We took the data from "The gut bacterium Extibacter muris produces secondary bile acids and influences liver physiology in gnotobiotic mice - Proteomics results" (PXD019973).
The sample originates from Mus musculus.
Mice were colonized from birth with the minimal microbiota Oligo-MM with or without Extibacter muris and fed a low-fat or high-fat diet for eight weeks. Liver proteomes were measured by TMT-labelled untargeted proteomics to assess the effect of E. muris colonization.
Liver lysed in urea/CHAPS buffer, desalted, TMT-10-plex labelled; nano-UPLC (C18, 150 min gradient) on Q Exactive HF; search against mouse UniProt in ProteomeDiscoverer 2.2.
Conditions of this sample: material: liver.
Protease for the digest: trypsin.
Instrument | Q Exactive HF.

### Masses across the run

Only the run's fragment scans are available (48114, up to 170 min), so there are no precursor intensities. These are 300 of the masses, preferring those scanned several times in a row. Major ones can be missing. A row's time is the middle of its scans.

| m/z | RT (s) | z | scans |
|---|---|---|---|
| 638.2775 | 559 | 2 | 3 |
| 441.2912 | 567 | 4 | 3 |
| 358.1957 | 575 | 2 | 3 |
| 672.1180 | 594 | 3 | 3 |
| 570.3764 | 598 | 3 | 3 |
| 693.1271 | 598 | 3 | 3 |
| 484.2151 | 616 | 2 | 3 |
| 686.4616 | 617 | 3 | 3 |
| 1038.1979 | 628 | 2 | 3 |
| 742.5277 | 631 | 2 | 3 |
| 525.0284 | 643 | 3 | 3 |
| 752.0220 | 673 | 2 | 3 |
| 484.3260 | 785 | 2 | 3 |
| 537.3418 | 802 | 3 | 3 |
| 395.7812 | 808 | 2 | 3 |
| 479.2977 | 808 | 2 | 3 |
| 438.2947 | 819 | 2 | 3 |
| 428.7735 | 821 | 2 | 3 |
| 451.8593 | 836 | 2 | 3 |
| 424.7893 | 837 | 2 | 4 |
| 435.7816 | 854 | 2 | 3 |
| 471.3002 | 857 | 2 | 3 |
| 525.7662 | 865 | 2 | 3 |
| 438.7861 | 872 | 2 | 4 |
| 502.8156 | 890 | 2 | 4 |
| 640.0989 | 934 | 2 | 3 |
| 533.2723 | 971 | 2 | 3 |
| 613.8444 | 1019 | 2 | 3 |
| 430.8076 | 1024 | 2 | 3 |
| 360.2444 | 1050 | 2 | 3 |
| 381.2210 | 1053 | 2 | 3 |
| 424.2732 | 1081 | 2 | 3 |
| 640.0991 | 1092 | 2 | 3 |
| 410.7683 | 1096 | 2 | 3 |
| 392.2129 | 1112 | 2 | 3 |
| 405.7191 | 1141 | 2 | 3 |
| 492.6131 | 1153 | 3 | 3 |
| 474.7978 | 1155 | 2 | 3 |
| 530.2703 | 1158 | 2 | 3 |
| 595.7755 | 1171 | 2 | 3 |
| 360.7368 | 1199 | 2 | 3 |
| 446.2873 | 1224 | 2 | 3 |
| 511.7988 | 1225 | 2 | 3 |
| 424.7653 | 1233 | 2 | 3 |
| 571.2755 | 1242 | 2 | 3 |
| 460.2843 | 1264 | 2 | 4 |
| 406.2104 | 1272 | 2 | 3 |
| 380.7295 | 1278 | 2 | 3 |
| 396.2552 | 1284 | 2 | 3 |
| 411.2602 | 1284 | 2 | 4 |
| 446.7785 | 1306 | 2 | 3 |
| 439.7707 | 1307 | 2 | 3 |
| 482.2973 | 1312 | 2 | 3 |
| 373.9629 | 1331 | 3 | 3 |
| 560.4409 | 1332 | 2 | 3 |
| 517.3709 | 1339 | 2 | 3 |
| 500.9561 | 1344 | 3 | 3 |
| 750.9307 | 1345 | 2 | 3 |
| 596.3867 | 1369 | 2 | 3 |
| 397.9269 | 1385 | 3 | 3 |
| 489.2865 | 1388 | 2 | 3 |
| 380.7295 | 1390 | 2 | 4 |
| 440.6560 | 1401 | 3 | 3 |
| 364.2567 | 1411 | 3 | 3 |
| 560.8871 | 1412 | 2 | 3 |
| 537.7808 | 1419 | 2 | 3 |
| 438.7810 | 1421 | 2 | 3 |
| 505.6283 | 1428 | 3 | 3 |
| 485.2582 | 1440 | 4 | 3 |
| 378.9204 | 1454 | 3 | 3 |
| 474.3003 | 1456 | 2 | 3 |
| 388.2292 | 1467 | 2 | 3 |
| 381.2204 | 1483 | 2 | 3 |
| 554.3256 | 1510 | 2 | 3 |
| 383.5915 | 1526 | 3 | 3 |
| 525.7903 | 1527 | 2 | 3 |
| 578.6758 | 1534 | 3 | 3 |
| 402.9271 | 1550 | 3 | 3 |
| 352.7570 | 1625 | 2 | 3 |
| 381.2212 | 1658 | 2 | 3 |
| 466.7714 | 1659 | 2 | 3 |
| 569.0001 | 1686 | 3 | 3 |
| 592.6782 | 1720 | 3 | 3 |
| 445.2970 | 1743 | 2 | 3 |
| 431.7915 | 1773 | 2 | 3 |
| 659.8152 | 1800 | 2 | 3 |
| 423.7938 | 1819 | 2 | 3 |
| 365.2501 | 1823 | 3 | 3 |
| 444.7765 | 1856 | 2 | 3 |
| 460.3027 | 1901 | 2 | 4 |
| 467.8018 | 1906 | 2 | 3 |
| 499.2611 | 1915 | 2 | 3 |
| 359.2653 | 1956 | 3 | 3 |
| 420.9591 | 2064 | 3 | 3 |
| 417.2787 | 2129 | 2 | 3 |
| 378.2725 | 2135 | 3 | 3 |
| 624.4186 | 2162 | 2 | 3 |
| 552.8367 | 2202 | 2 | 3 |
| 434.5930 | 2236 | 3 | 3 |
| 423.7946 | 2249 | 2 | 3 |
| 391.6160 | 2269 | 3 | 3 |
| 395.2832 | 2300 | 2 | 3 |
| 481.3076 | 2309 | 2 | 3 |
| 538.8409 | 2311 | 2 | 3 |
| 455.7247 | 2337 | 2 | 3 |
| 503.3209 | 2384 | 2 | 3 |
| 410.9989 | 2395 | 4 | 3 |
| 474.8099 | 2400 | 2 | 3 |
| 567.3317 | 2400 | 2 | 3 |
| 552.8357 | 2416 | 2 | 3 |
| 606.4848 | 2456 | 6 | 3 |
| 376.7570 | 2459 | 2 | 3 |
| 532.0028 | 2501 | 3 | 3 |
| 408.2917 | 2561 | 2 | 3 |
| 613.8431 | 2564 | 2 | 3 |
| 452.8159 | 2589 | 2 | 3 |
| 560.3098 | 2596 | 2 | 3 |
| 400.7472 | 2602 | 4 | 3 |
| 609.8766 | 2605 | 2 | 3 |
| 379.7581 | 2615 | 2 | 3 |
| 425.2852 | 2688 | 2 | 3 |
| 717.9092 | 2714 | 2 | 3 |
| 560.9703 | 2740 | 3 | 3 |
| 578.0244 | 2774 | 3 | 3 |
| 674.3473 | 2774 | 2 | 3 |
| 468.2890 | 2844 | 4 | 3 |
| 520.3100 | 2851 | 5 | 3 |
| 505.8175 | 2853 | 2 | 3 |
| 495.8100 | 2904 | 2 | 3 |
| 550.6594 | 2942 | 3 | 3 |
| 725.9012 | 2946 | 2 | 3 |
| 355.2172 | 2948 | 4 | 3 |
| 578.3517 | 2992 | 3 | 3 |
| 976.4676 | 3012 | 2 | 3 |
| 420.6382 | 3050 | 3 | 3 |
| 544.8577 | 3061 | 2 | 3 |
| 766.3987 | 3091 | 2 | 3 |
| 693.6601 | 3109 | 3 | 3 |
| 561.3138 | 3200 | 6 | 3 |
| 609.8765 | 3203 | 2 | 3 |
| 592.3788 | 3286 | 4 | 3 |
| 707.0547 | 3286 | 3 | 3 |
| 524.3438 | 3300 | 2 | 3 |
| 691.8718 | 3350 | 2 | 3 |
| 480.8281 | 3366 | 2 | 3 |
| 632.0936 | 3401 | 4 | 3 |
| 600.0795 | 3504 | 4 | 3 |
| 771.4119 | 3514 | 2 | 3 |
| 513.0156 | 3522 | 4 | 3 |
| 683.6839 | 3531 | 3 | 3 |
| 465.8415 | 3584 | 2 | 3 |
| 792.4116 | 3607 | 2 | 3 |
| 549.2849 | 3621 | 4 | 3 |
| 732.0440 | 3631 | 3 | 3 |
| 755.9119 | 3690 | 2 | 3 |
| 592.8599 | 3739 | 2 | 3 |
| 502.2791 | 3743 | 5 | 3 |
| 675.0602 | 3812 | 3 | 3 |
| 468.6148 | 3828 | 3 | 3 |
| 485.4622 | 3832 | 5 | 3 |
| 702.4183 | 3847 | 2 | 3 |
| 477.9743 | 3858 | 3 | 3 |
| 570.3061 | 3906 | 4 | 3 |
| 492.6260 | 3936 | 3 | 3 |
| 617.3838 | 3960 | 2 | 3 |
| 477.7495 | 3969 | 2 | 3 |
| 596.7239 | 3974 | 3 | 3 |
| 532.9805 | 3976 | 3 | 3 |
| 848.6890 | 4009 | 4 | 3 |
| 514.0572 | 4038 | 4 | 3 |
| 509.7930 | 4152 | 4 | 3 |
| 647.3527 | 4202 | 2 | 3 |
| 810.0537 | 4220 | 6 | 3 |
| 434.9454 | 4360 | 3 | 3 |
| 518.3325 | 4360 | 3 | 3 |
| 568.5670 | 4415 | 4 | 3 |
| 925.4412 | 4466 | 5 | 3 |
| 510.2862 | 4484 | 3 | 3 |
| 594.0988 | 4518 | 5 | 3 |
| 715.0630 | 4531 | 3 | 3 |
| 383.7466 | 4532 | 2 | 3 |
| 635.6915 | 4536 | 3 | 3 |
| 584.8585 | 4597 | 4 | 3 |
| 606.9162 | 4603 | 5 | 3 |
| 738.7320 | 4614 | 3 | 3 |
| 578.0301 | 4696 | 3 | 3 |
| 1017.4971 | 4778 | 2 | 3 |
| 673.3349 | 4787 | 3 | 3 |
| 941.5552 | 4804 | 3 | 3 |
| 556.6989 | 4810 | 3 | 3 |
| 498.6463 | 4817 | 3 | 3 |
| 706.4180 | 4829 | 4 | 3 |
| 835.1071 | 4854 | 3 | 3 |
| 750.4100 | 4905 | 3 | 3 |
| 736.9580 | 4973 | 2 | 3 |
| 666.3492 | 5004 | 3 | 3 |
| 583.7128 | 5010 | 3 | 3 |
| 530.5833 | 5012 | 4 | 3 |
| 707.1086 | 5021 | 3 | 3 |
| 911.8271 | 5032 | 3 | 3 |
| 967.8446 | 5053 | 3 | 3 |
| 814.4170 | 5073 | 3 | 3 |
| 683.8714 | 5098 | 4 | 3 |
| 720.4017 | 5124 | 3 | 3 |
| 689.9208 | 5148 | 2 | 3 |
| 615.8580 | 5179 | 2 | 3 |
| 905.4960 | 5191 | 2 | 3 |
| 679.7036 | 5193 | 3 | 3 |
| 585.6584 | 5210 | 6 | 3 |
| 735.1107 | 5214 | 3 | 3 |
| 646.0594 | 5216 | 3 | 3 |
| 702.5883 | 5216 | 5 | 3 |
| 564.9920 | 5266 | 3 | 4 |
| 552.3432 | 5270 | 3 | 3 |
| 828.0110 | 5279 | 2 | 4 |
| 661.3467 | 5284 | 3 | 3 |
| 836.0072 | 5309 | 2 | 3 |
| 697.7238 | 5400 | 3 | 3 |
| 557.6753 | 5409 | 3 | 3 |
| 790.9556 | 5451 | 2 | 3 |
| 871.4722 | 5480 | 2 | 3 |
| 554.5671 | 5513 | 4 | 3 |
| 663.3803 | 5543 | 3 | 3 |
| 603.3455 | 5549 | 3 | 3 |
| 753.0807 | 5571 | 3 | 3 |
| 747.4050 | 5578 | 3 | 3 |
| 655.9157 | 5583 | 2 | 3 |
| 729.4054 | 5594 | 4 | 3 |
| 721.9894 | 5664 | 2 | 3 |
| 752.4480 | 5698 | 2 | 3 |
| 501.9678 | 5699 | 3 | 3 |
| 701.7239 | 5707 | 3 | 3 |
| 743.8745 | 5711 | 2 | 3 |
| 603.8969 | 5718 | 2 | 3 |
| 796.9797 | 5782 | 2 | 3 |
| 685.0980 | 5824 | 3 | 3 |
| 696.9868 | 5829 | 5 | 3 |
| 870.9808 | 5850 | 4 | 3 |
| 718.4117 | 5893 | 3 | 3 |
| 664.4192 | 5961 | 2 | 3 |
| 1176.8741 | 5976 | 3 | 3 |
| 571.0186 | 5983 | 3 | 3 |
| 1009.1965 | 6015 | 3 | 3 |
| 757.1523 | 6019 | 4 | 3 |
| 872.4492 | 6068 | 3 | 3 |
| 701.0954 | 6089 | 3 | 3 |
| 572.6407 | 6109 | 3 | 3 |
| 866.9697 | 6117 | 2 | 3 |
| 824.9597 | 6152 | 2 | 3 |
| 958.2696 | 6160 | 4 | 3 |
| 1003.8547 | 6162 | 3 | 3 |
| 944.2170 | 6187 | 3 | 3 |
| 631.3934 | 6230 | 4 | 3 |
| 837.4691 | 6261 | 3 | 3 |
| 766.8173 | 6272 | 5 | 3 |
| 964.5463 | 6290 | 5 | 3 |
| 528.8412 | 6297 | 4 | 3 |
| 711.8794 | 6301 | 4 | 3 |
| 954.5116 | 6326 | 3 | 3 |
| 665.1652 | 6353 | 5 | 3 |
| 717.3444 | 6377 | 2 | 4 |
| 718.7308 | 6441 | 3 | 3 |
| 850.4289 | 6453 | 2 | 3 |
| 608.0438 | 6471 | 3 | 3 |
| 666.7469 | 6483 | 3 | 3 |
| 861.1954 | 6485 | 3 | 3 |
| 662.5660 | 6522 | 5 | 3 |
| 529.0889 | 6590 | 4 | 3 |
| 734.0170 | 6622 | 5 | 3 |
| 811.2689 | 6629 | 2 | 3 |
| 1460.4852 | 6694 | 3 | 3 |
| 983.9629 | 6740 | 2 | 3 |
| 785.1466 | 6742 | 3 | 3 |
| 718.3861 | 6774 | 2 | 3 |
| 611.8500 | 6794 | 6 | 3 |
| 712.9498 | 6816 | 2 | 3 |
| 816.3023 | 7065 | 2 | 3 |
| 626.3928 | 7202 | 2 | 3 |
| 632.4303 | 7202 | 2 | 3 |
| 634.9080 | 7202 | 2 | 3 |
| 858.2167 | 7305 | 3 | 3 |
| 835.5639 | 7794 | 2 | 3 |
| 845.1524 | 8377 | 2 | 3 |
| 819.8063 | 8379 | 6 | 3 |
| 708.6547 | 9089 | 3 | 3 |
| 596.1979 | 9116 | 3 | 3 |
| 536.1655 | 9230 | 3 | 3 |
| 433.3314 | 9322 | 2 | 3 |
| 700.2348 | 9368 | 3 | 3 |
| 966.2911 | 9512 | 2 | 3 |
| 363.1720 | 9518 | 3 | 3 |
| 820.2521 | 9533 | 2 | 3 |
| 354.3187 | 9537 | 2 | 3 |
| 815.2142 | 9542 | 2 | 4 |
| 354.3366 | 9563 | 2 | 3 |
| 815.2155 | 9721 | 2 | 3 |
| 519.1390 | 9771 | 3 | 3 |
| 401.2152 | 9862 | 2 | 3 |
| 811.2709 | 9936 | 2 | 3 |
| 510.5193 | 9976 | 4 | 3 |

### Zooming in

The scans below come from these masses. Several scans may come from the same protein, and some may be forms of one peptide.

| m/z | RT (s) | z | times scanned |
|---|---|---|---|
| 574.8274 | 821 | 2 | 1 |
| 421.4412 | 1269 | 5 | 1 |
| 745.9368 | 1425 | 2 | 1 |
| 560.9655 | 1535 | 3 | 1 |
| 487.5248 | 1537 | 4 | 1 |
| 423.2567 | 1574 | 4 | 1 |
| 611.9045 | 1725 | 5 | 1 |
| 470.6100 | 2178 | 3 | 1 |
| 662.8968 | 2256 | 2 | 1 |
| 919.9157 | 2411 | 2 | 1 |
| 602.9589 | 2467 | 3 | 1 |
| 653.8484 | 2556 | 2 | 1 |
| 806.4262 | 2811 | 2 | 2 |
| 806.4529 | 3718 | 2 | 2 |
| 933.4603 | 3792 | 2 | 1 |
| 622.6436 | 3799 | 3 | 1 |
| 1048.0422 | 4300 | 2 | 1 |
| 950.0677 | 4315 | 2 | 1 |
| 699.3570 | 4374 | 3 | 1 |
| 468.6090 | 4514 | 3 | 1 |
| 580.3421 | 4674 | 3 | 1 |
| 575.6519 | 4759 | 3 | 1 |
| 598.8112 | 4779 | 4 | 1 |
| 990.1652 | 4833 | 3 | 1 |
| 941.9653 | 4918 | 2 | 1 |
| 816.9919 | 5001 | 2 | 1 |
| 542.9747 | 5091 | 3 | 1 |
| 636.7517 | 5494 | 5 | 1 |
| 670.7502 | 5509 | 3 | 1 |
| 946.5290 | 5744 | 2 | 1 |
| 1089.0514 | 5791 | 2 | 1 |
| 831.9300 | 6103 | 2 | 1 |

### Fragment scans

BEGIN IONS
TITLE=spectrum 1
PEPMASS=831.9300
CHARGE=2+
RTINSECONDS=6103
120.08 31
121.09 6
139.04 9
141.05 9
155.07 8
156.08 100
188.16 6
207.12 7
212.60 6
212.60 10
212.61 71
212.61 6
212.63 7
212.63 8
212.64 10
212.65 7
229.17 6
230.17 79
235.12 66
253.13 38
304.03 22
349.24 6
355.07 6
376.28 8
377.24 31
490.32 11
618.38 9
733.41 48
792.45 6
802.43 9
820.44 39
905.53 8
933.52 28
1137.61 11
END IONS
Fragment annotation:
120.08 → imm F
156.08 → y1
230.17 → tag ion
235.12 → y2-H2O
253.13 → y2
349.24 → a1
377.24 → b1
490.32 → b2
618.38 → b3
733.41 → b4
792.45 → a5
802.43 → b5-H2O
820.44 → b5
905.53 → a6
933.52 → b6
1137.61 → b8
Candidate: [TMT6plex]-FIQDSIFGLC[Carbamidomethyl]PH (confident, 99%)
Source protein: Protein disulfide-isomerase A3 (Pdia3, P27773)

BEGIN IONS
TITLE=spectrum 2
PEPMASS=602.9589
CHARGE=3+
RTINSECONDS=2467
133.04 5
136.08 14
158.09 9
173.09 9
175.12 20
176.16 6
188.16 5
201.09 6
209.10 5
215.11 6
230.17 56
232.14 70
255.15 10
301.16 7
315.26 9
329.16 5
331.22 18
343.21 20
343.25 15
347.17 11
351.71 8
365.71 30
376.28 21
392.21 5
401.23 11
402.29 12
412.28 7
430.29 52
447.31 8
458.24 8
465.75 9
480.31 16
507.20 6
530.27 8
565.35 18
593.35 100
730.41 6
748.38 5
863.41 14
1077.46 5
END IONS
Fragment annotation:
133.04 → imm C(cam)
136.08 → imm Y
158.09 → y1-NH3
173.09 → internal-AE-CO
175.12 → y1
201.09 → internal-AE
209.10 → internal-HA
215.11 → y2-NH3
230.17 → tag ion
232.14 → y2
329.16 → y3-H2O
331.22 → b1
347.17 → y3
365.71 → b4^2
401.23 → b5^2
402.29 → a2
412.28 → b2-H2O
430.29 → b2
465.75 → b6^2
507.20 → y4
530.27 → b7^2
565.35 → a3
593.35 → b3
730.41 → b4
1077.46 → y9
Candidate: [TMT6plex]-TVYHAEEIQC[Carbamidomethyl]N[Deamidated]GR (confident, 99%)
Source protein: Cysteine and glycine-rich protein 3 (Csrp3, P50462)

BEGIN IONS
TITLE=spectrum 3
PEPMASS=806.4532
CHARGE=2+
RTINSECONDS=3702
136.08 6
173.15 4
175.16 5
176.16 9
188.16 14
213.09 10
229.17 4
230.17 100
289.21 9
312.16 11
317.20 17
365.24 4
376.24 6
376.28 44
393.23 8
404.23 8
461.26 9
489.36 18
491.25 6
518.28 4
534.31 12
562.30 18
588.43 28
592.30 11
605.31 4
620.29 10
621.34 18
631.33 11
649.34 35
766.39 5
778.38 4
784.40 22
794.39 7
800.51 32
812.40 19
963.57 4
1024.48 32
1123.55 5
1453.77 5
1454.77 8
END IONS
Fragment annotation:
136.08 → imm Y
213.09 → internal-PD
230.17 → tag ion
289.21 → a1
312.16 → internal-PDV
317.20 → b1
376.24 → a2
376.28 → y1
404.23 → b2
461.26 → b3
489.36 → y2
534.31 → a4
562.30 → b4
588.43 → y3
621.34 → a5
631.33 → b5-H2O
649.34 → b5
784.40 → a6
794.39 → b6-H2O
800.51 → y5
812.40 → b6
963.57 → y6
1024.48 → b8
1123.55 → b9
Candidate: [TMT6plex]-SSGTSYPDVLK[TMT6plex] (confident, 99%)
Source protein: Serine protease 1 (PRSS1, P00760, Bos taurus), a common contaminant

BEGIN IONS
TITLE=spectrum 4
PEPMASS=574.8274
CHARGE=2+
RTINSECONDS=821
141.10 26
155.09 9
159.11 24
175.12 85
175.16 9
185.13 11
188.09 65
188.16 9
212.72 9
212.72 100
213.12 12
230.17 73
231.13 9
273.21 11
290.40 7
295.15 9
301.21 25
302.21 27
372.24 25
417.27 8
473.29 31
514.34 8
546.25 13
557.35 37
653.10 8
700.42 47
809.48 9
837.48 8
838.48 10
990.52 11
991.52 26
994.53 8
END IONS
Fragment annotation:
175.12 → y1
230.17 → tag ion
273.21 → a1
295.15 → y2-NH3
301.21 → b1
372.24 → b2
473.29 → b3
546.25 → y4-NH3
700.42 → b5
809.48 → a6
837.48 → b6
Candidate: [TMT6plex]-AATINHHR (confident, 99%)
Source protein: Long-chain fatty acid transport protein 2 (Slc27a2, O35488)

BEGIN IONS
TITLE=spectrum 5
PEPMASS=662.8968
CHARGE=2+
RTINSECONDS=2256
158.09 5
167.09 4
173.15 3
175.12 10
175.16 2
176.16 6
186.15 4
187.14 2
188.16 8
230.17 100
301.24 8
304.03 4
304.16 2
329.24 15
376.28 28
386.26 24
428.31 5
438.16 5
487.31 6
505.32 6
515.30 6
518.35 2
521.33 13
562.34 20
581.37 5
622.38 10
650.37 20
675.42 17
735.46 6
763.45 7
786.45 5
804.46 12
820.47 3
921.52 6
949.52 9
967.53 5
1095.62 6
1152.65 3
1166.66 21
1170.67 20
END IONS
Fragment annotation:
230.17 → tag ion
376.28 → y1
487.31 → y2-H2O
505.32 → y2
521.33 → b2
562.34 → y3
581.37 → y6^2
622.38 → a3
650.37 → b3
675.42 → y4
735.46 → a4
763.45 → b4
786.45 → y5-H2O
804.46 → y5
820.47 → b5
921.52 → a6
949.52 → b6
Candidate: YK[TMT6plex]ELGEK[TMT6plex] (confident, 99%)
Source protein: Protein disulfide-isomerase A3 (Pdia3, P27773)

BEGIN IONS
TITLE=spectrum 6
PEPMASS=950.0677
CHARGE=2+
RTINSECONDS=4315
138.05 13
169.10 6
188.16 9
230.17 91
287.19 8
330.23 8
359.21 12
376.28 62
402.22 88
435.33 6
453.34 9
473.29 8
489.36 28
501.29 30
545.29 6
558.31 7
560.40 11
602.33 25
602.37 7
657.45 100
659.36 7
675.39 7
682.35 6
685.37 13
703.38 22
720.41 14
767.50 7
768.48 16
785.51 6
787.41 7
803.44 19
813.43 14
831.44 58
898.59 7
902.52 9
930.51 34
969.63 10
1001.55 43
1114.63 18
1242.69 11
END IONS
Fragment annotation:
169.10 → internal-PA
230.17 → tag ion
287.19 → b1
376.28 → y1
402.22 → b2
473.29 → a3
489.36 → y2
501.29 → b3
560.40 → y3
602.33 → b4
657.45 → y4
675.39 → a5
685.37 → b5-H2O
703.38 → b5
768.48 → y5-NH3
785.51 → y5
803.44 → a6
813.43 → b6-H2O
831.44 → b6
898.59 → y6
902.52 → a7
930.51 → b7
969.63 → y7
1001.55 → b8
1114.63 → b9
1242.69 → b10
Candidate: [TMT6plex]-GDVTTQVALQPALK[TMT6plex] (confident, 99%)
Source protein: Superoxide dismutase [Mn], mitochondrial (Sod2, P09671)

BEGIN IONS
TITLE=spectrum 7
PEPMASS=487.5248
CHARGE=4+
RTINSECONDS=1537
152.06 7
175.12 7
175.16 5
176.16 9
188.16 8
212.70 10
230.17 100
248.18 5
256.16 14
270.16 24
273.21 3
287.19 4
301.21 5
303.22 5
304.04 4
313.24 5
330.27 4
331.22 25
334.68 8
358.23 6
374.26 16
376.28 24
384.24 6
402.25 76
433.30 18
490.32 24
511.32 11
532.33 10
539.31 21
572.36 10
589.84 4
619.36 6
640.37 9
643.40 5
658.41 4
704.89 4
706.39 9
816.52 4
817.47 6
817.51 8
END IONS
Fragment annotation:
230.17 → tag ion
270.16 → b3^2
303.22 → a1
331.22 → b1
334.68 → b4^2
374.26 → a2
376.28 → y1
384.24 → b2-H2O
402.25 → b2
433.30 → y2
490.32 → y3
511.32 → a3
532.33 → y6^2
539.31 → b3
589.84 → y7^2
619.36 → y4
640.37 → y8^2
704.89 → y9^2
706.39 → y5
Candidate: [TMT6plex]-TAHETDK[TMT6plex]SEGGK[TMT6plex] (confident, 99%)
Source protein: Chromobox protein homolog 1 (Cbx1, P83917)

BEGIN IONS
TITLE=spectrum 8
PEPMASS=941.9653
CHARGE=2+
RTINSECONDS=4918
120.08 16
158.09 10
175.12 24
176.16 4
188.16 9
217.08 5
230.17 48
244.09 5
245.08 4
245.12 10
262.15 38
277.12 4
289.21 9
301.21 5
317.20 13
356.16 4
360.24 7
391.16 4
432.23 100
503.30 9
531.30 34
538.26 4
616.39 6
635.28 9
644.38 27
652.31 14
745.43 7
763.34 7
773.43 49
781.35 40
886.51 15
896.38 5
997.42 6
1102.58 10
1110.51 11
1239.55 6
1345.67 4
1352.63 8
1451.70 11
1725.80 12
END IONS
Fragment annotation:
120.08 → imm F
158.09 → y1-NH3
175.12 → y1
217.08 → internal-TD
230.17 → tag ion
244.09 → internal-EN
245.08 → internal-DE
245.12 → y2-NH3
262.15 → y2
277.12 → internal-FE
289.21 → a1
317.20 → b1
391.16 → internal-ENF
432.23 → b2
503.30 → a3
531.30 → b3
538.26 → y4
616.39 → a4
635.28 → y5-NH3
644.38 → b4
652.31 → y5
745.43 → a5
763.34 → y6-H2O
773.43 → b5
781.35 → y6
886.51 → b6
896.38 → y7
997.42 → y8
1102.58 → b8
1110.51 → y9
1239.55 → y10
1345.67 → b10
1352.63 → y11
1451.70 → y12
Candidate: [TMT6plex]-SDVLELTDENFESR (confident, 99%)
Source protein: Protein disulfide-isomerase A3 (Pdia3, P27773)

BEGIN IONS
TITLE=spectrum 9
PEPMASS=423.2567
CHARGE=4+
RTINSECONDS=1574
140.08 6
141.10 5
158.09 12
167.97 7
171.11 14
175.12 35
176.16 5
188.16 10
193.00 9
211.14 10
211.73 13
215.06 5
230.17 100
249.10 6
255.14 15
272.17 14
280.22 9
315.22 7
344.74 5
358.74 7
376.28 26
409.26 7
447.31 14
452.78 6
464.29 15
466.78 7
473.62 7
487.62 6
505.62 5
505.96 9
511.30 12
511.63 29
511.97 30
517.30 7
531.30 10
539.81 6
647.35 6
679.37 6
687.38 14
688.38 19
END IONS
Fragment annotation:
158.09 → y1-NH3
175.12 → y1
230.17 → tag ion
255.14 → y2-NH3
272.17 → y2
315.22 → y3^2
358.74 → b2^2
466.78 → b4^2
473.62 → b6^3
531.30 → b5^2
Candidate: [TMT6plex]-K[TMT6plex]EESEK[TMT6plex]PR (confident, 99%)
Source protein: Chromobox protein homolog 1 (Cbx1, P83917)

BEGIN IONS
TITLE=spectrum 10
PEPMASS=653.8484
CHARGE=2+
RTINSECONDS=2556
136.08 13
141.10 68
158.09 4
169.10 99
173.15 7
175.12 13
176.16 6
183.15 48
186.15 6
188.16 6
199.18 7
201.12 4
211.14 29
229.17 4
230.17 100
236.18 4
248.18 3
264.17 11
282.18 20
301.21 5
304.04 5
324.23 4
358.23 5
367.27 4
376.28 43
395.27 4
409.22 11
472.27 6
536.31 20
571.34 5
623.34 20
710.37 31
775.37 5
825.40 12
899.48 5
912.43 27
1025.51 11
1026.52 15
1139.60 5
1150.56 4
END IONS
Fragment annotation:
141.10 → a2
169.10 → b2
183.15 → internal-PI-CO
201.12 → internal-LS
211.14 → internal-PI
230.17 → tag ion
264.17 → b3-H2O
282.18 → b3
324.23 → internal-PIL
367.27 → a4
376.28 → y1
395.27 → b4
536.31 → y2
623.34 → y3
710.37 → y4
825.40 → y5
912.43 → y6
1025.51 → y7
Candidate: APILSDSSC[Carbamidomethyl]K[TMT6plex] (confident, 99%)
Source protein: Serine protease 1 (PRSS1, P00760, Bos taurus), a common contaminant

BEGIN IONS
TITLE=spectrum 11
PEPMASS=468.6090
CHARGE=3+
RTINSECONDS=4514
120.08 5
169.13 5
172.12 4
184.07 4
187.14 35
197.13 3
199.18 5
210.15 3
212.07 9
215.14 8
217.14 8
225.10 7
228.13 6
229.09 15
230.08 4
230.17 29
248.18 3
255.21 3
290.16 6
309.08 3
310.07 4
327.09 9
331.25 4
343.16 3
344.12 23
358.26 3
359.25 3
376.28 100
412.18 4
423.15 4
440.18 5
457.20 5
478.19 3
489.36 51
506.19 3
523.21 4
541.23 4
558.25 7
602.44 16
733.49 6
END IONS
Fragment annotation:
187.14 → a2
197.13 → b2-H2O
215.14 → b2
228.13 → internal-LN
229.09 → internal-NN
230.08 → internal-ND
230.17 → tag ion
343.16 → internal-NDI
344.12 → internal-NND
358.26 → y1-H2O
359.25 → y1-NH3
376.28 → y1
457.20 → internal-LNND
489.36 → y2
541.23 → b5-NH3
558.25 → b5
602.44 → y3
733.49 → y4
Candidate: TLNNDIMLIK[TMT6plex] (fairly confident, 85%) or TLNNDIMLLK[TMT6plex] (doubtful, 10%)
Source protein: Serine protease 1 (PRSS1, P00760, Bos taurus) (or a close relative), a common contaminant

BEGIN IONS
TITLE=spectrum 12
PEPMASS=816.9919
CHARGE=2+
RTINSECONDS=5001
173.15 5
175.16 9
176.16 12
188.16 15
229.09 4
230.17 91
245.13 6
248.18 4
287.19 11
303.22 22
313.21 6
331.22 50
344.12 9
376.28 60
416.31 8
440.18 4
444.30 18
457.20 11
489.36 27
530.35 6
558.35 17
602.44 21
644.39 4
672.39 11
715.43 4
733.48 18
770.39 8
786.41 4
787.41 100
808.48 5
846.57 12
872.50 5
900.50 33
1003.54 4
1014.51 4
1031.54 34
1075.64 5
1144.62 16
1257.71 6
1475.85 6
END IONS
Compared with scan 11, this peptide measures about 229.16 Da heavier. Recurring here: that scan's y1, y2, y3 and y4. Moved by the same mass: that scan's b2 to 444.30, b5 to 787.41.
Fragment annotation:
229.09 → internal-NN
230.17 → tag ion
245.13 → internal-IM
303.22 → a1
331.22 → b1
344.12 → internal-NND
376.28 → y1
416.31 → a2
444.30 → b2
457.20 → internal-LNND
489.36 → y2
530.35 → a3
558.35 → b3
602.44 → y3
644.39 → a4
672.39 → b4
733.48 → y4
770.39 → b5-NH3
787.41 → b5
808.48 → precursor-NH3^2
846.57 → y5
872.50 → a6
900.50 → b6
1003.54 → a7
1014.51 → b7-NH3
1031.54 → b7
1075.64 → y7
1144.62 → b8
1257.71 → b9
Candidate: [TMT6plex]-TLNNDIMLIK[TMT6plex] (confident, 99%)
Source protein: Serine protease 1 (PRSS1, P00760, Bos taurus) (or a close relative), a common contaminant

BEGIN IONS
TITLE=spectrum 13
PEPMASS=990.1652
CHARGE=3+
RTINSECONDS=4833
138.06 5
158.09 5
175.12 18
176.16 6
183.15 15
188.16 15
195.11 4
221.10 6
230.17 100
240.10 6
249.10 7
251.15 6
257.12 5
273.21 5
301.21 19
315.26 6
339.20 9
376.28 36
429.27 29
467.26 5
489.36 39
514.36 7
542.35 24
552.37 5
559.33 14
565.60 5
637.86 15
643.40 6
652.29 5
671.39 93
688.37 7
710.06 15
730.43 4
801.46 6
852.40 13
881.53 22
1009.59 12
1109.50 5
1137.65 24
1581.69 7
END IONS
Fragment annotation:
158.09 → y1-NH3
175.12 → y1
230.17 → tag ion
251.15 → internal-HL
257.12 → internal-QQ
273.21 → a1
301.21 → b1
339.20 → internal-PLQ
429.27 → b2
467.26 → internal-PLQQ
514.36 → a3
542.35 → b3
637.86 → b9^2
643.40 → a4
652.29 → y5
671.39 → b4
852.40 → y7
881.53 → b6
1009.59 → b7
1109.50 → y9
1137.65 → b8
1581.69 → y13
Candidate: [TMT6plex]-AQLEPLQQHLQESQQEISSMQMR (confident, 99%)
Source protein: Epidermal growth factor receptor substrate 15 (Eps15, P42567)

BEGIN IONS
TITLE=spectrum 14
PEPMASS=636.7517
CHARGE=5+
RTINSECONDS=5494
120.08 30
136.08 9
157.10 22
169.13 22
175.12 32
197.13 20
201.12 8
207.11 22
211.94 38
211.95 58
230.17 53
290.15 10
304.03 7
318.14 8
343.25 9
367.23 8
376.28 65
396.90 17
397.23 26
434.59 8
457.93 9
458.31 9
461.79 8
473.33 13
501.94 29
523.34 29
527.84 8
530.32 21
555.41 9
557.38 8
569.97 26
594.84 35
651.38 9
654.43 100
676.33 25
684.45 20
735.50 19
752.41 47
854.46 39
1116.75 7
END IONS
Fragment annotation:
120.08 → imm F
169.13 → internal-VP-CO
175.12 → y1
197.13 → internal-VP
201.12 → internal-LS
230.17 → tag ion
367.23 → internal-PVVA
396.90 → b6^3
397.23 → b6^3 13C
434.59 → b7^3
458.31 → y4
461.79 → b4^2
501.94 → b9^3
530.32 → b5^2
557.38 → y5
569.97 → b11^3
594.84 → b6^2
651.38 → b7^2
654.43 → y6
752.41 → b9^2
854.46 → b11^2
Candidate: [TMT6plex]-K[TMT6plex]TFSHELSDFGLESTTGEVPVVAIR via the M+2 peak (fairly confident, 90%)
Source protein: Protein disulfide-isomerase A3 (Pdia3, P27773)

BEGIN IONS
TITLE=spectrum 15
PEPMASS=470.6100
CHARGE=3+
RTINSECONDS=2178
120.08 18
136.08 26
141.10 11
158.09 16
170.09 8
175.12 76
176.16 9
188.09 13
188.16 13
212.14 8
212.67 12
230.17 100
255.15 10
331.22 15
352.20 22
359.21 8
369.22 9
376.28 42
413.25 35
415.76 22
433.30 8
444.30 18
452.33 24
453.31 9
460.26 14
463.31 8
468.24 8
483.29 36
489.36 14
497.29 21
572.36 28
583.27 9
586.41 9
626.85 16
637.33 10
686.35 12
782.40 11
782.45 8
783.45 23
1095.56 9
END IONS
Fragment annotation:
136.08 → imm Y
158.09 → y1-NH3
175.12 → y1
230.17 → tag ion
415.76 → b4^2
497.29 → b5^2
637.33 → y5
Candidate: [TMT6plex]-GK[TMT6plex]EGYIER (confident, 98%)
Source protein: Craniofacial development protein 1 (Cfdp1, O88271)

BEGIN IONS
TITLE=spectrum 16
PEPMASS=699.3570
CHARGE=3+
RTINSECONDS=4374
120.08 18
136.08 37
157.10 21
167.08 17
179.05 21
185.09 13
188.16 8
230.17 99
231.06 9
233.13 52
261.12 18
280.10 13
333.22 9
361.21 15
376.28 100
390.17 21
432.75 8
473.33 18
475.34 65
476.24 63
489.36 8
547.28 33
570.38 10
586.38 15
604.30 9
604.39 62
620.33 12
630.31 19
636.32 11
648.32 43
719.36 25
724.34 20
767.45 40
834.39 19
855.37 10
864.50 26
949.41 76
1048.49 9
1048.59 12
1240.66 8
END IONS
Fragment annotation:
136.08 → imm Y
157.10 → internal-PS-CO
167.08 → internal-PS-H2O
185.09 → internal-PS
230.17 → tag ion
231.06 → internal-N[Deamidated]D
233.13 → internal-PY-CO
261.12 → internal-PY
333.22 → a1
361.21 → b1
376.28 → y1
390.17 → internal-PYE
432.75 → y5^2
475.34 → y2
476.24 → b2
547.28 → b3
586.38 → y3-H2O
604.39 → y3
620.33 → a4
630.31 → b4-H2O
648.32 → b4
719.36 → b5
767.45 → y4
834.39 → b6
864.50 → y5
949.41 → b7
1048.49 → b8
1048.59 → y7
Candidate: [TMT6plex]-MDATAN[Deamidated]DVPSPYEVK[TMT6plex] (confident, 99%)
Source protein: Protein disulfide-isomerase A3 (Pdia3, P27773)

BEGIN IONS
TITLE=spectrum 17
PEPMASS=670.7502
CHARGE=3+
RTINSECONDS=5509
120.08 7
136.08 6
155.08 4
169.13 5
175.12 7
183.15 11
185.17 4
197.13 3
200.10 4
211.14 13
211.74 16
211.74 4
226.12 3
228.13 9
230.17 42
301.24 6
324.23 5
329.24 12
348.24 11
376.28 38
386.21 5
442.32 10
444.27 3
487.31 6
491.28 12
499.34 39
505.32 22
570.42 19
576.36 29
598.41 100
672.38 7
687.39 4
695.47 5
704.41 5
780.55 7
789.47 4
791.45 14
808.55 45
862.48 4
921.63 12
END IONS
Fragment annotation:
169.13 → internal-VP-CO
183.15 → internal-PI-CO
197.13 → internal-VP
200.10 → internal-QA
211.14 → internal-PI
228.13 → internal-VQ
230.17 → tag ion
301.24 → a1
324.23 → internal-PII
329.24 → b1
376.28 → y1
442.32 → b2
487.31 → y2-H2O
499.34 → b3
505.32 → y2
570.42 → a4
576.36 → y3
598.41 → b4
687.39 → y4-NH3
695.47 → b5
704.41 → y4
780.55 → a6
791.45 → y5
808.55 → b6
862.48 → y6
921.63 → b7
Candidate: [TMT6plex]-VLGVPIIVQASQAEK[TMT6plex] (confident, 99%)
Source protein: RNA-binding protein 39 (Rbm39, Q8VH51)

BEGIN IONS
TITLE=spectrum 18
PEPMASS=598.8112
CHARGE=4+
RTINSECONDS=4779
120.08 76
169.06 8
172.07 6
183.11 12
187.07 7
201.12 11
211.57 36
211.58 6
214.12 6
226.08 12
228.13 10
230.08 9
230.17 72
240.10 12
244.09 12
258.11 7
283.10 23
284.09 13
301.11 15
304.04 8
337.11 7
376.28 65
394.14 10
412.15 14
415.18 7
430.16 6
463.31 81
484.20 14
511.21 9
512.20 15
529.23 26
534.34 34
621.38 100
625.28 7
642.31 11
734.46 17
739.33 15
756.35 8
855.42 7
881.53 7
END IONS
Fragment annotation:
120.08 → imm F
169.06 → internal-GE-H2O
172.07 → internal-GN
183.11 → internal-IS-H2O
187.07 → internal-GE
201.12 → internal-IS
214.12 → internal-NV
226.08 → internal-NE-H2O
228.13 → internal-NI
230.08 → internal-DN
230.17 → tag ion
240.10 → internal-EQ-H2O
244.09 → internal-NE
258.11 → internal-EQ
283.10 → internal-EGN-H2O
301.11 → internal-EGN
376.28 → y1
415.18 → b4
430.16 → internal-EGNE
463.31 → y2
511.21 → b5-H2O
512.20 → b5-NH3
529.23 → b5
534.34 → y3
621.38 → y4
625.28 → b6-NH3
642.31 → b6
734.46 → y5
739.33 → b7-NH3
756.35 → b7
855.42 → b8
881.53 → y6
Candidate: LGEDNINVVEGNEQFISASK[TMT6plex] (confident, 99%)
Source protein: Serine protease 1 (PRSS1, P00760, Bos taurus), a common contaminant

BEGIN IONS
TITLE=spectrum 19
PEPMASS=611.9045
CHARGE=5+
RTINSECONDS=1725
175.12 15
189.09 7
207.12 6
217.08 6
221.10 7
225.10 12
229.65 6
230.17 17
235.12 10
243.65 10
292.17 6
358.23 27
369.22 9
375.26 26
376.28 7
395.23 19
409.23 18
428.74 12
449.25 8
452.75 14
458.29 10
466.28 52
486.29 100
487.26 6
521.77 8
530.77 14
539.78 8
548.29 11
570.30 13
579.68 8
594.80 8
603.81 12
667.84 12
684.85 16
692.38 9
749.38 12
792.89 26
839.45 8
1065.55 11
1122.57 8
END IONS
Fragment annotation:
175.12 → y1
189.09 → internal-SE-CO
207.12 → internal-PH-CO
217.08 → internal-SE
225.10 → internal-HS
230.17 → tag ion
235.12 → internal-PH
358.23 → b1
369.22 → y3
409.23 → b5^2
428.74 → y7^2
449.25 → y4-NH3
452.75 → b6^2
458.29 → a2
466.28 → y4
486.29 → b2
487.26 → b7-H2O^2
530.77 → b8-H2O^2
539.78 → b8^2
570.30 → y10^2
594.80 → b9-H2O^2
603.81 → b9^2
667.84 → b10^2
684.85 → y12^2
692.38 → y6-NH3
749.38 → y13^2
792.89 → y14^2
839.45 → y7-NH3
1065.55 → y9-NH3
1122.57 → y10-NH3
Candidate: [TMT6plex]-QQPPHSSSQQHSETQGPEFSRPPPR (confident, 99%)
Source protein: Ubiquinone biosynthesis protein COQ9, mitochondrial (Coq9, Q8K1Z0)

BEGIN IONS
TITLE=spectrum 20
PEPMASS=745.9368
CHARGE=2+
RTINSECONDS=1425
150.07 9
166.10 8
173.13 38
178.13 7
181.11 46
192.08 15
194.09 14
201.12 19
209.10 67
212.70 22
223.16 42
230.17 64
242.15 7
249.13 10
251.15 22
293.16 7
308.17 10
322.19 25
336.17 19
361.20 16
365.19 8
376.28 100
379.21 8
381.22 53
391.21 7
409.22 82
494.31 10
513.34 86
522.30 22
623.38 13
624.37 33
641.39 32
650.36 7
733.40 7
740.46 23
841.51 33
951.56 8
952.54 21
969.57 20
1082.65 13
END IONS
Fragment annotation: none made
Candidate: no peptide assigned

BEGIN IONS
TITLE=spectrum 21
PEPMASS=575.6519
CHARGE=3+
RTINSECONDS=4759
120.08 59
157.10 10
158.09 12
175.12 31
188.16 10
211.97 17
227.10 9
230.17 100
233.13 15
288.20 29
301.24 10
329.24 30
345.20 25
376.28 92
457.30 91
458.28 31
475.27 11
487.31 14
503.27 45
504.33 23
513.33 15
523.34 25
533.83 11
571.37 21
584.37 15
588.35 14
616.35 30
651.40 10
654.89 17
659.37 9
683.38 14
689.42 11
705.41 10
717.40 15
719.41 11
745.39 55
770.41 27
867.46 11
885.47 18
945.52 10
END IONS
Fragment annotation:
120.08 → imm F
230.17 → tag ion
345.20 → b1
376.28 → y1
475.27 → a3
503.27 → b3
523.34 → y2
588.35 → a4
616.35 → b4
683.38 → y3
717.40 → a5
745.39 → b5
770.41 → y4
867.46 → y5
Candidate: [TMT6plex]-DGTIEIPSC[Carbamidomethyl]FK[TMT6plex] (fairly confident, 90%)
Source protein: Beta-2-glycoprotein 1 (Apoh, Q01339)

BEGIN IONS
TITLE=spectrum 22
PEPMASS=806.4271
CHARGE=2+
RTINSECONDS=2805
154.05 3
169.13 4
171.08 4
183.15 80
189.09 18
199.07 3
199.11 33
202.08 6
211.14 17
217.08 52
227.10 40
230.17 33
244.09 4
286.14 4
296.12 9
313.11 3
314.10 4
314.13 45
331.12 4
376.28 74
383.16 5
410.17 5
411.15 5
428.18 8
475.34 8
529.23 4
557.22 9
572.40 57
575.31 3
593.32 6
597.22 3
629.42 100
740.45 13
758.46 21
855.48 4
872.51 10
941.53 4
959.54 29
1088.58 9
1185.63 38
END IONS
Fragment annotation:
183.15 → internal-PI-CO
189.09 → a2
199.07 → b2-H2O
199.11 → internal-EP-CO
202.08 → internal-SN
211.14 → internal-PI
217.08 → b2
227.10 → internal-EP
230.17 → tag ion
244.09 → internal-NE
286.14 → a3
296.12 → b3-H2O
313.11 → internal-ESN-H2O
314.13 → b3
331.12 → internal-ESN
376.28 → y1
428.18 → internal-PESN
475.34 → y2
557.22 → internal-PESNE
572.40 → y3
593.32 → y9^2
629.42 → y4
740.45 → y5-H2O
758.46 → y5
855.48 → y6-NH3
872.51 → y6
941.53 → y7-H2O
959.54 → y7
1088.58 → y8
1185.63 → y9
Candidate: SEPIPESNEGPVK[TMT6plex] (confident, 99%)
Source protein: Protein disulfide-isomerase A3 (Pdia3, P27773)

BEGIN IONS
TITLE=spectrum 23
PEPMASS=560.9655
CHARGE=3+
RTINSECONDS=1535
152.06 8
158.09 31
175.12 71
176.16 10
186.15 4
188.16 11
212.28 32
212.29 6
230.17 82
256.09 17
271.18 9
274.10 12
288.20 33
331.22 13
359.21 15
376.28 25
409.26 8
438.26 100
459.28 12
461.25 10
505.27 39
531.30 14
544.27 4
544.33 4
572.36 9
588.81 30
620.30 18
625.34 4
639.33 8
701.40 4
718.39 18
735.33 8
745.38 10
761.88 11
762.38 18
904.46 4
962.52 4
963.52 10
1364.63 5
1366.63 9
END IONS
Fragment annotation:
158.09 → y1-NH3
175.12 → y1
230.17 → tag ion
331.22 → a1
359.21 → b1
409.26 → b3^2
505.27 → y5
531.30 → b5^2
588.81 → b6^2
620.30 → y6
639.33 → b7^2
735.33 → y7
745.38 → b10-NH3^2
Candidate: [TMT6plex]-ETK[TMT6plex]EDDTAGTR (confident, 99%)
Source protein: Dihydropyrimidinase (Dpys, Q9EQF5)

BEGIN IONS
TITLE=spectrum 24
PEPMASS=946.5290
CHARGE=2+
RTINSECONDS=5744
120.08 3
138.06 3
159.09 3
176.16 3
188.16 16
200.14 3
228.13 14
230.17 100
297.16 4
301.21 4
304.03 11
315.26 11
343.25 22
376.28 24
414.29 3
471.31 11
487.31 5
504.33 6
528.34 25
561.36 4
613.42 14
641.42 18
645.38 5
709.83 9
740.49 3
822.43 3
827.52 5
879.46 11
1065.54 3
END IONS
Fragment annotation:
159.09 → imm W
230.17 → tag ion
315.26 → a1
343.25 → b1
376.28 → y1
471.31 → b2
487.31 → y2-NH3
504.33 → y2
528.34 → b3
613.42 → a4
641.42 → b4
740.49 → b5
822.43 → y6
827.52 → b6
879.46 → y7
1065.54 → y8
Candidate: [TMT6plex]-LQGIVSWGSGCAQK[TMT6plex] (confident, 99%)
Source protein: Serine protease 1 (PRSS1, P00760, Bos taurus), a common contaminant

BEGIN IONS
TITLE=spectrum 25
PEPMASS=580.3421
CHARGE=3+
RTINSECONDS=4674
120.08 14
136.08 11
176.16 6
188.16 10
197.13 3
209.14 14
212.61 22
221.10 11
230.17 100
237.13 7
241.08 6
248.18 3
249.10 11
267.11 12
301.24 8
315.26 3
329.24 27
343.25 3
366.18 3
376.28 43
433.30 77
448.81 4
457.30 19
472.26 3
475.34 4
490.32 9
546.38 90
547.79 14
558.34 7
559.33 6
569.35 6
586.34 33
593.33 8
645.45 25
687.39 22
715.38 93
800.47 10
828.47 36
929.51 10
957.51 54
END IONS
Fragment annotation:
209.14 → internal-HV-CO
230.17 → tag ion
237.13 → internal-HV
249.10 → internal-EH-H2O
267.11 → internal-EH
301.24 → a1
329.24 → b1
366.18 → internal-EHV
376.28 → y1
433.30 → y2
457.30 → b2
546.38 → y3
547.79 → b7^2
558.34 → a3
586.34 → b3
645.45 → y4
687.39 → a4
715.38 → b4
800.47 → a5
828.47 → b5
929.51 → a6
957.51 → b6
Candidate: [TMT6plex]-VQEEIEHVIGK[TMT6plex] (confident, 99%)
Source protein: Cytochrome P450 2C37 (Cyp2c37, P56654) (or a close relative)

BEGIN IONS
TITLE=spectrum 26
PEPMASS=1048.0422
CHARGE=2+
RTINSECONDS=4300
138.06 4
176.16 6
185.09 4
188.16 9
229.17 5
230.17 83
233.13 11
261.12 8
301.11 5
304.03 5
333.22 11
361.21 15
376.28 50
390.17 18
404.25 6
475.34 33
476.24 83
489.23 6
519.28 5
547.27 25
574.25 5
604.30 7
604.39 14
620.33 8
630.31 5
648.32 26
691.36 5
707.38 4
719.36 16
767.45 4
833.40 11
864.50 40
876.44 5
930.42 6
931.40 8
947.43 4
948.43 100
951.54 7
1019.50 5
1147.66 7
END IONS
Against scan 16, this peptide measures about 0.98 Da lighter. Shared peaks include scan 16's b3, b4, b5, y1, y2, y3, y4 and y5. Shifted by that mass: scan 16's b6 to 833.40, b7 to 948.43.
Fragment annotation:
185.09 → internal-PS
230.17 → tag ion
233.13 → internal-PY-CO
261.12 → internal-PY
301.11 → internal-AND
333.22 → a1
361.21 → b1
376.28 → y1
390.17 → internal-PYE
475.34 → y2
476.24 → b2
489.23 → internal-PYEV
519.28 → a3
547.27 → b3
574.25 → internal-PSPYE
604.39 → y3
620.33 → a4
630.31 → b4-H2O
648.32 → b4
691.36 → a5
719.36 → b5
767.45 → y4
833.40 → b6
864.50 → y5
930.42 → b7-H2O
931.40 → b7-NH3
948.43 → b7
951.54 → y6
1147.66 → y8
Candidate: [TMT6plex]-MDATANDVPSPYEVK[TMT6plex] (confident, 99%)
Source protein: Protein disulfide-isomerase A3 (Pdia3, P27773)

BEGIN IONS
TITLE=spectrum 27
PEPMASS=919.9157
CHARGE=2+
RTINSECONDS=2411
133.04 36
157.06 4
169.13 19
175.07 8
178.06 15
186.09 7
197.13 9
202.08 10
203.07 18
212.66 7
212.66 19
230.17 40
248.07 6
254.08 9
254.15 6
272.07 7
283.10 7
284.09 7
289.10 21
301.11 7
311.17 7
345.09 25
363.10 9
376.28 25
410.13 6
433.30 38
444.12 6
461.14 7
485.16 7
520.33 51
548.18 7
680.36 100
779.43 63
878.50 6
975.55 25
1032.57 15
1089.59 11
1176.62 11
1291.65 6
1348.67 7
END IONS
Fragment annotation:
133.04 → imm C(cam)
169.13 → internal-PV-CO
175.07 → a2
186.09 → internal-QG
197.13 → internal-PV
202.08 → internal-SGG
203.07 → b2
230.17 → tag ion
248.07 → internal-SC[Carbamidomethyl]
254.15 → internal-GPV
289.10 → internal-C[Carbamidomethyl]Q
301.11 → internal-QGD
311.17 → internal-GGPV
345.09 → b3-H2O
363.10 → b3
376.28 → y1
433.30 → y2
461.14 → internal-C[Carbamidomethyl]QGD
520.33 → y3
548.18 → b5
680.36 → y4
779.43 → y5
878.50 → y6
975.55 → y7
1032.57 → y8
1089.59 → y9
1176.62 → y10
1291.65 → y11
1348.67 → y12
Candidate: DSC[Carbamidomethyl]QGDSGGPVVC[Carbamidomethyl]SGK[TMT6plex] (confident, 99%)
Source protein: Serine protease 1 (PRSS1, P00760, Bos taurus), a common contaminant

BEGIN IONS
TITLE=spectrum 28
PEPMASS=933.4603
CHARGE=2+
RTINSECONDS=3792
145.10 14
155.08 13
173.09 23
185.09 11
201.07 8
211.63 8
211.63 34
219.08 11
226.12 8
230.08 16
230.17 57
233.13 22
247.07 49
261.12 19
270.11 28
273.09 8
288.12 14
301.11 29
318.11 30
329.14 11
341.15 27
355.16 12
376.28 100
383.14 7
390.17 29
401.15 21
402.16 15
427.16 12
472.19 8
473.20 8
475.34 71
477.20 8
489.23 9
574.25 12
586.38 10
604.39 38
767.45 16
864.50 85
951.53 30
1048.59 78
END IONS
Compared with scan 26, the neutral mass is about 229.16 Da lighter. Shared peaks include that scan's y1, y2, y3, y4, y5 and y6. Moved by the same mass: scan 26's b2 to 247.07, b3 to 318.11.
Fragment annotation:
145.10 → internal-AT-CO
155.08 → internal-AT-H2O
173.09 → internal-AT
185.09 → internal-PS
219.08 → a2
230.08 → internal-ND
230.17 → tag ion
233.13 → internal-PY-CO
247.07 → b2
261.12 → internal-PY
270.11 → internal-DAT-H2O
288.12 → internal-DAT
301.11 → internal-AND
318.11 → b3
329.14 → internal-NDV
376.28 → y1
390.17 → internal-PYE
401.15 → b4-H2O
402.16 → internal-TAND
472.19 → b5-H2O
475.34 → y2
477.20 → internal-SPYE
489.23 → internal-PYEV
574.25 → internal-PSPYE
586.38 → y3-H2O
604.39 → y3
767.45 → y4
864.50 → y5
951.53 → y6
1048.59 → y7
Candidate: MDATANDVPSPYEVK[TMT6plex] (confident, 99%)
Source protein: Protein disulfide-isomerase A3 (Pdia3, P27773)

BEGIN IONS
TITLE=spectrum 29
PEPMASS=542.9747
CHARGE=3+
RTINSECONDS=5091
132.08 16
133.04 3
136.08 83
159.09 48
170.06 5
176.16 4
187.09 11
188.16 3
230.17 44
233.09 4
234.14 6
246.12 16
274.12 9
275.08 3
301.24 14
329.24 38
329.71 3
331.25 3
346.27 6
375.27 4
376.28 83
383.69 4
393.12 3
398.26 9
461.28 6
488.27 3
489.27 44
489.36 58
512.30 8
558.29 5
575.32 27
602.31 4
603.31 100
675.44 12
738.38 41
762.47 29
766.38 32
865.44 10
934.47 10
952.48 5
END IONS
Fragment annotation:
133.04 → imm C(cam)
136.08 → imm Y
159.09 → imm W
230.17 → tag ion
246.12 → internal-SW-CO
274.12 → internal-SW
275.08 → internal-C[Carbamidomethyl]N
301.24 → a1
329.24 → b1
329.71 → y3-NH3^2
376.28 → y1
461.28 → a2
489.27 → b2
489.36 → y2
575.32 → a3
603.31 → b3
675.44 → y3
738.38 → a4
762.47 → y4
766.38 → b4
865.44 → b5
934.47 → b6-H2O
952.48 → b6
Candidate: [TMT6plex]-VC[Carbamidomethyl]NYVSWIK[TMT6plex] (confident, 99%)
Source protein: Serine protease 1 (PRSS1, P00760, Bos taurus), a common contaminant

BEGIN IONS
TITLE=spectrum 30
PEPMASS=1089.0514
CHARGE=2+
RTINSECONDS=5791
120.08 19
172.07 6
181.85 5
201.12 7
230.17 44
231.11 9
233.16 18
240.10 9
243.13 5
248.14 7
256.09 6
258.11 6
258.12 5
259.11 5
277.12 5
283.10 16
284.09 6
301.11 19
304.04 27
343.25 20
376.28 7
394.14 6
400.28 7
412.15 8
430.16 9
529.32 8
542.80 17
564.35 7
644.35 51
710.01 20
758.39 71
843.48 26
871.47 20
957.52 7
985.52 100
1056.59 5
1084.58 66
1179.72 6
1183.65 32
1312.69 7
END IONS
Fragment annotation:
120.08 → imm F
172.07 → internal-GN
201.12 → internal-IS
230.17 → tag ion
240.10 → internal-EQ-H2O
258.11 → internal-EQ
283.10 → internal-EGN-H2O
301.11 → internal-EGN
343.25 → b1
400.28 → b2
430.16 → internal-EGNE
529.32 → b3
644.35 → b4
758.39 → b5
843.48 → a6
871.47 → b6
957.52 → a7
985.52 → b7
1056.59 → a8
1084.58 → b8
1183.65 → b9
1312.69 → b10
Candidate: [TMT6plex]-LGEDNINVVEGNEQFISA (confident, 99%)
Source protein: Serine protease 1 (PRSS1, P00760, Bos taurus), a common contaminant

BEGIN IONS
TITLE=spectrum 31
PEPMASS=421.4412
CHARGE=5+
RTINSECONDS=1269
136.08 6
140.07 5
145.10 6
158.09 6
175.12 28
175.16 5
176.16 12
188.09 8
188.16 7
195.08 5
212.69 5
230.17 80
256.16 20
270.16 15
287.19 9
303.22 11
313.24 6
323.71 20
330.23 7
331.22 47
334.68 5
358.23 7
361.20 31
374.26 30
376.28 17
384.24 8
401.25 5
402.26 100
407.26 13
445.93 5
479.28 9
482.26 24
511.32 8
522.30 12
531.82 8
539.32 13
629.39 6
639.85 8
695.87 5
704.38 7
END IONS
Against scan 7, this peptide measures about 156.10 Da heavier. Recurring here: scan 7's b1, b2, b3, b3^2 and b4^2.
Fragment annotation:
158.09 → y1-NH3
175.12 → y1
230.17 → tag ion
270.16 → b3^2
303.22 → a1
323.71 → y4^2
331.22 → b1
334.68 → b4^2
374.26 → a2
384.24 → b2-H2O
402.26 → b2
407.26 → y7^3
479.28 → y9^3
511.32 → a3
522.30 → y10^3
539.32 → b3
629.39 → y4-NH3
Candidate: [TMT6plex]-TAHETDK[TMT6plex]SEGGK[TMT6plex]R (confident, 99%)
Source protein: Chromobox protein homolog 1 (Cbx1, P83917)

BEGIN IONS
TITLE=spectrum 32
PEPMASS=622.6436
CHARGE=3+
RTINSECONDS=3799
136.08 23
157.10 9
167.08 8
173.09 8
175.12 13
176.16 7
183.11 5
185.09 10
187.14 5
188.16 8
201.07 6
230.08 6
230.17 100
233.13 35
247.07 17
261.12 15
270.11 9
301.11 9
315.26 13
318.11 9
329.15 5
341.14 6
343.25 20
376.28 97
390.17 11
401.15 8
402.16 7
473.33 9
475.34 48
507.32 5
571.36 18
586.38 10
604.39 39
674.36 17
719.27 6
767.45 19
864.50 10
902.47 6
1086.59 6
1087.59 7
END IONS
The same neutral mass as scan 28, at another charge and at about the same time. Shared peaks include that scan's b2, b3, y1, y2, y3, y4 and y5.
Fragment annotation:
136.08 → imm Y
157.10 → internal-PS-CO
167.08 → internal-PS-H2O
173.09 → internal-AT
185.09 → internal-PS
230.08 → internal-ND
230.17 → tag ion
233.13 → internal-PY-CO
247.07 → b2
261.12 → internal-PY
301.11 → internal-AND
318.11 → b3
329.15 → internal-NDV
376.28 → y1
390.17 → internal-PYE
401.15 → b4-H2O
402.16 → internal-TAND
475.34 → y2
586.38 → y3-H2O
604.39 → y3
719.27 → b7
767.45 → y4
864.50 → y5
Candidate: MDATANDVPSPYEVK[TMT6plex] (confident, 99%)
Source protein: Protein disulfide-isomerase A3 (Pdia3, P27773)

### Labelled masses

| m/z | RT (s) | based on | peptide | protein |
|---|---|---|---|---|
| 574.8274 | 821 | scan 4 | [TMT6plex]-AATINHHR | Slc27a2 |
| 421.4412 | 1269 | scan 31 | [TMT6plex]-TAHETDK[TMT6plex]SEGGK[TMT6plex]R | Cbx1 |
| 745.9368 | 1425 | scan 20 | no label | - |
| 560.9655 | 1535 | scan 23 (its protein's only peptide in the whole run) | [TMT6plex]-ETK[TMT6plex]EDDTAGTR | Dpys (rests on one peptide) |
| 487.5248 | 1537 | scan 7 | [TMT6plex]-TAHETDK[TMT6plex]SEGGK[TMT6plex] | Cbx1 |
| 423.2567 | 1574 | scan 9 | [TMT6plex]-K[TMT6plex]EESEK[TMT6plex]PR | Cbx1 |
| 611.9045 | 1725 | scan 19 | [TMT6plex]-QQPPHSSSQQHSETQGPEFSRPPPR | Coq9 |
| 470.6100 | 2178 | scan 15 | [TMT6plex]-GK[TMT6plex]EGYIER | Cfdp1 |
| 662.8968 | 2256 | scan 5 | YK[TMT6plex]ELGEK[TMT6plex] | Pdia3 |
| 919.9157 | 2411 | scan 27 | DSC[Carbamidomethyl]QGDSGGPVVC[Carbamidomethyl]SGK[TMT6plex] | PRSS1 of Bos taurus, a contaminant |
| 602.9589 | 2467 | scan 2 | [TMT6plex]-TVYHAEEIQC[Carbamidomethyl]N[Deamidated]GR | Csrp3 |
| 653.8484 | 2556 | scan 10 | APILSDSSC[Carbamidomethyl]K[TMT6plex] | PRSS1 of Bos taurus, a contaminant |
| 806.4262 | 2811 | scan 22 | SEPIPESNEGPVK[TMT6plex] | Pdia3 |
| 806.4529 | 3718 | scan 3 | [TMT6plex]-SSGTSYPDVLK[TMT6plex] | PRSS1 of Bos taurus, a contaminant |
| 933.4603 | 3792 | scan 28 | MDATANDVPSPYEVK[TMT6plex] | Pdia3 |
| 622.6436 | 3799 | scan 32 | MDATANDVPSPYEVK[TMT6plex] | Pdia3 |
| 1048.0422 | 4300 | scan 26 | [TMT6plex]-MDATANDVPSPYEVK[TMT6plex] | Pdia3 |
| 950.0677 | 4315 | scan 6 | [TMT6plex]-GDVTTQVALQPALK[TMT6plex] | Sod2 |
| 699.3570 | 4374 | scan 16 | [TMT6plex]-MDATAN[Deamidated]DVPSPYEVK[TMT6plex] | Pdia3 |
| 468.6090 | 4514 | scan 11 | TLNNDIMLIK[TMT6plex] | PRSS1 of Bos taurus (or a close relative), a contaminant |
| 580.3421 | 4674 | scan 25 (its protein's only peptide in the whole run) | [TMT6plex]-VQEEIEHVIGK[TMT6plex] | Cyp2c37 (or a close relative) (rests on one peptide) |
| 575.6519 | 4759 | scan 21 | [TMT6plex]-DGTIEIPSC[Carbamidomethyl]FK[TMT6plex] | Apoh |
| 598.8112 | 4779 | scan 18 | LGEDNINVVEGNEQFISASK[TMT6plex] | PRSS1 of Bos taurus, a contaminant |
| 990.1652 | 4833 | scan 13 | [TMT6plex]-AQLEPLQQHLQESQQEISSMQMR | Eps15 |
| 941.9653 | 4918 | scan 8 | [TMT6plex]-SDVLELTDENFESR | Pdia3 |
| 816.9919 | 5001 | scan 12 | [TMT6plex]-TLNNDIMLIK[TMT6plex] | PRSS1 of Bos taurus (or a close relative), a contaminant |
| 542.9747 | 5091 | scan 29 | [TMT6plex]-VC[Carbamidomethyl]NYVSWIK[TMT6plex] | PRSS1 of Bos taurus, a contaminant |
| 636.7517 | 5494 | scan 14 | [TMT6plex]-K[TMT6plex]TFSHELSDFGLESTTGEVPVVAIR via the M+2 peak | Pdia3 |
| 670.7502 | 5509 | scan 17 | [TMT6plex]-VLGVPIIVQASQAEK[TMT6plex] | Rbm39 |
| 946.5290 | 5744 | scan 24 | [TMT6plex]-LQGIVSWGSGCAQK[TMT6plex] | PRSS1 of Bos taurus, a contaminant |
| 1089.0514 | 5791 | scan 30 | [TMT6plex]-LGEDNINVVEGNEQFISA | PRSS1 of Bos taurus, a contaminant |
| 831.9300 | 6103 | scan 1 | [TMT6plex]-FIQDSIFGLC[Carbamidomethyl]PH | Pdia3 |

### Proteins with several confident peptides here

- Scans 1, 5, 8, 14, 16, 22, 26, 28 and 32: 6 peptides of Protein disulfide-isomerase A3 (Pdia3, P27773). These scans cover residues 25-38, 235-246, 305-329, 367-379, 416-422 and 434-448 of its 505 residues.
- Scans 3, 10, 11, 12, 18, 24, 27, 29 and 30: 8 peptides of Serine protease 1 (PRSS1, P00760, Bos taurus), a common contaminant. These scans cover residues 73-92, 103-112, 149-159, 163-172, 194-223 and 232-240 of its 246 residues. 1 of the peptides could also come from a close relative.
- Scans 7, 9 and 31: 3 peptides of Chromobox protein homolog 1 (Cbx1, P83917). These scans cover residues 73-85 and 104-111 of its 185 residues.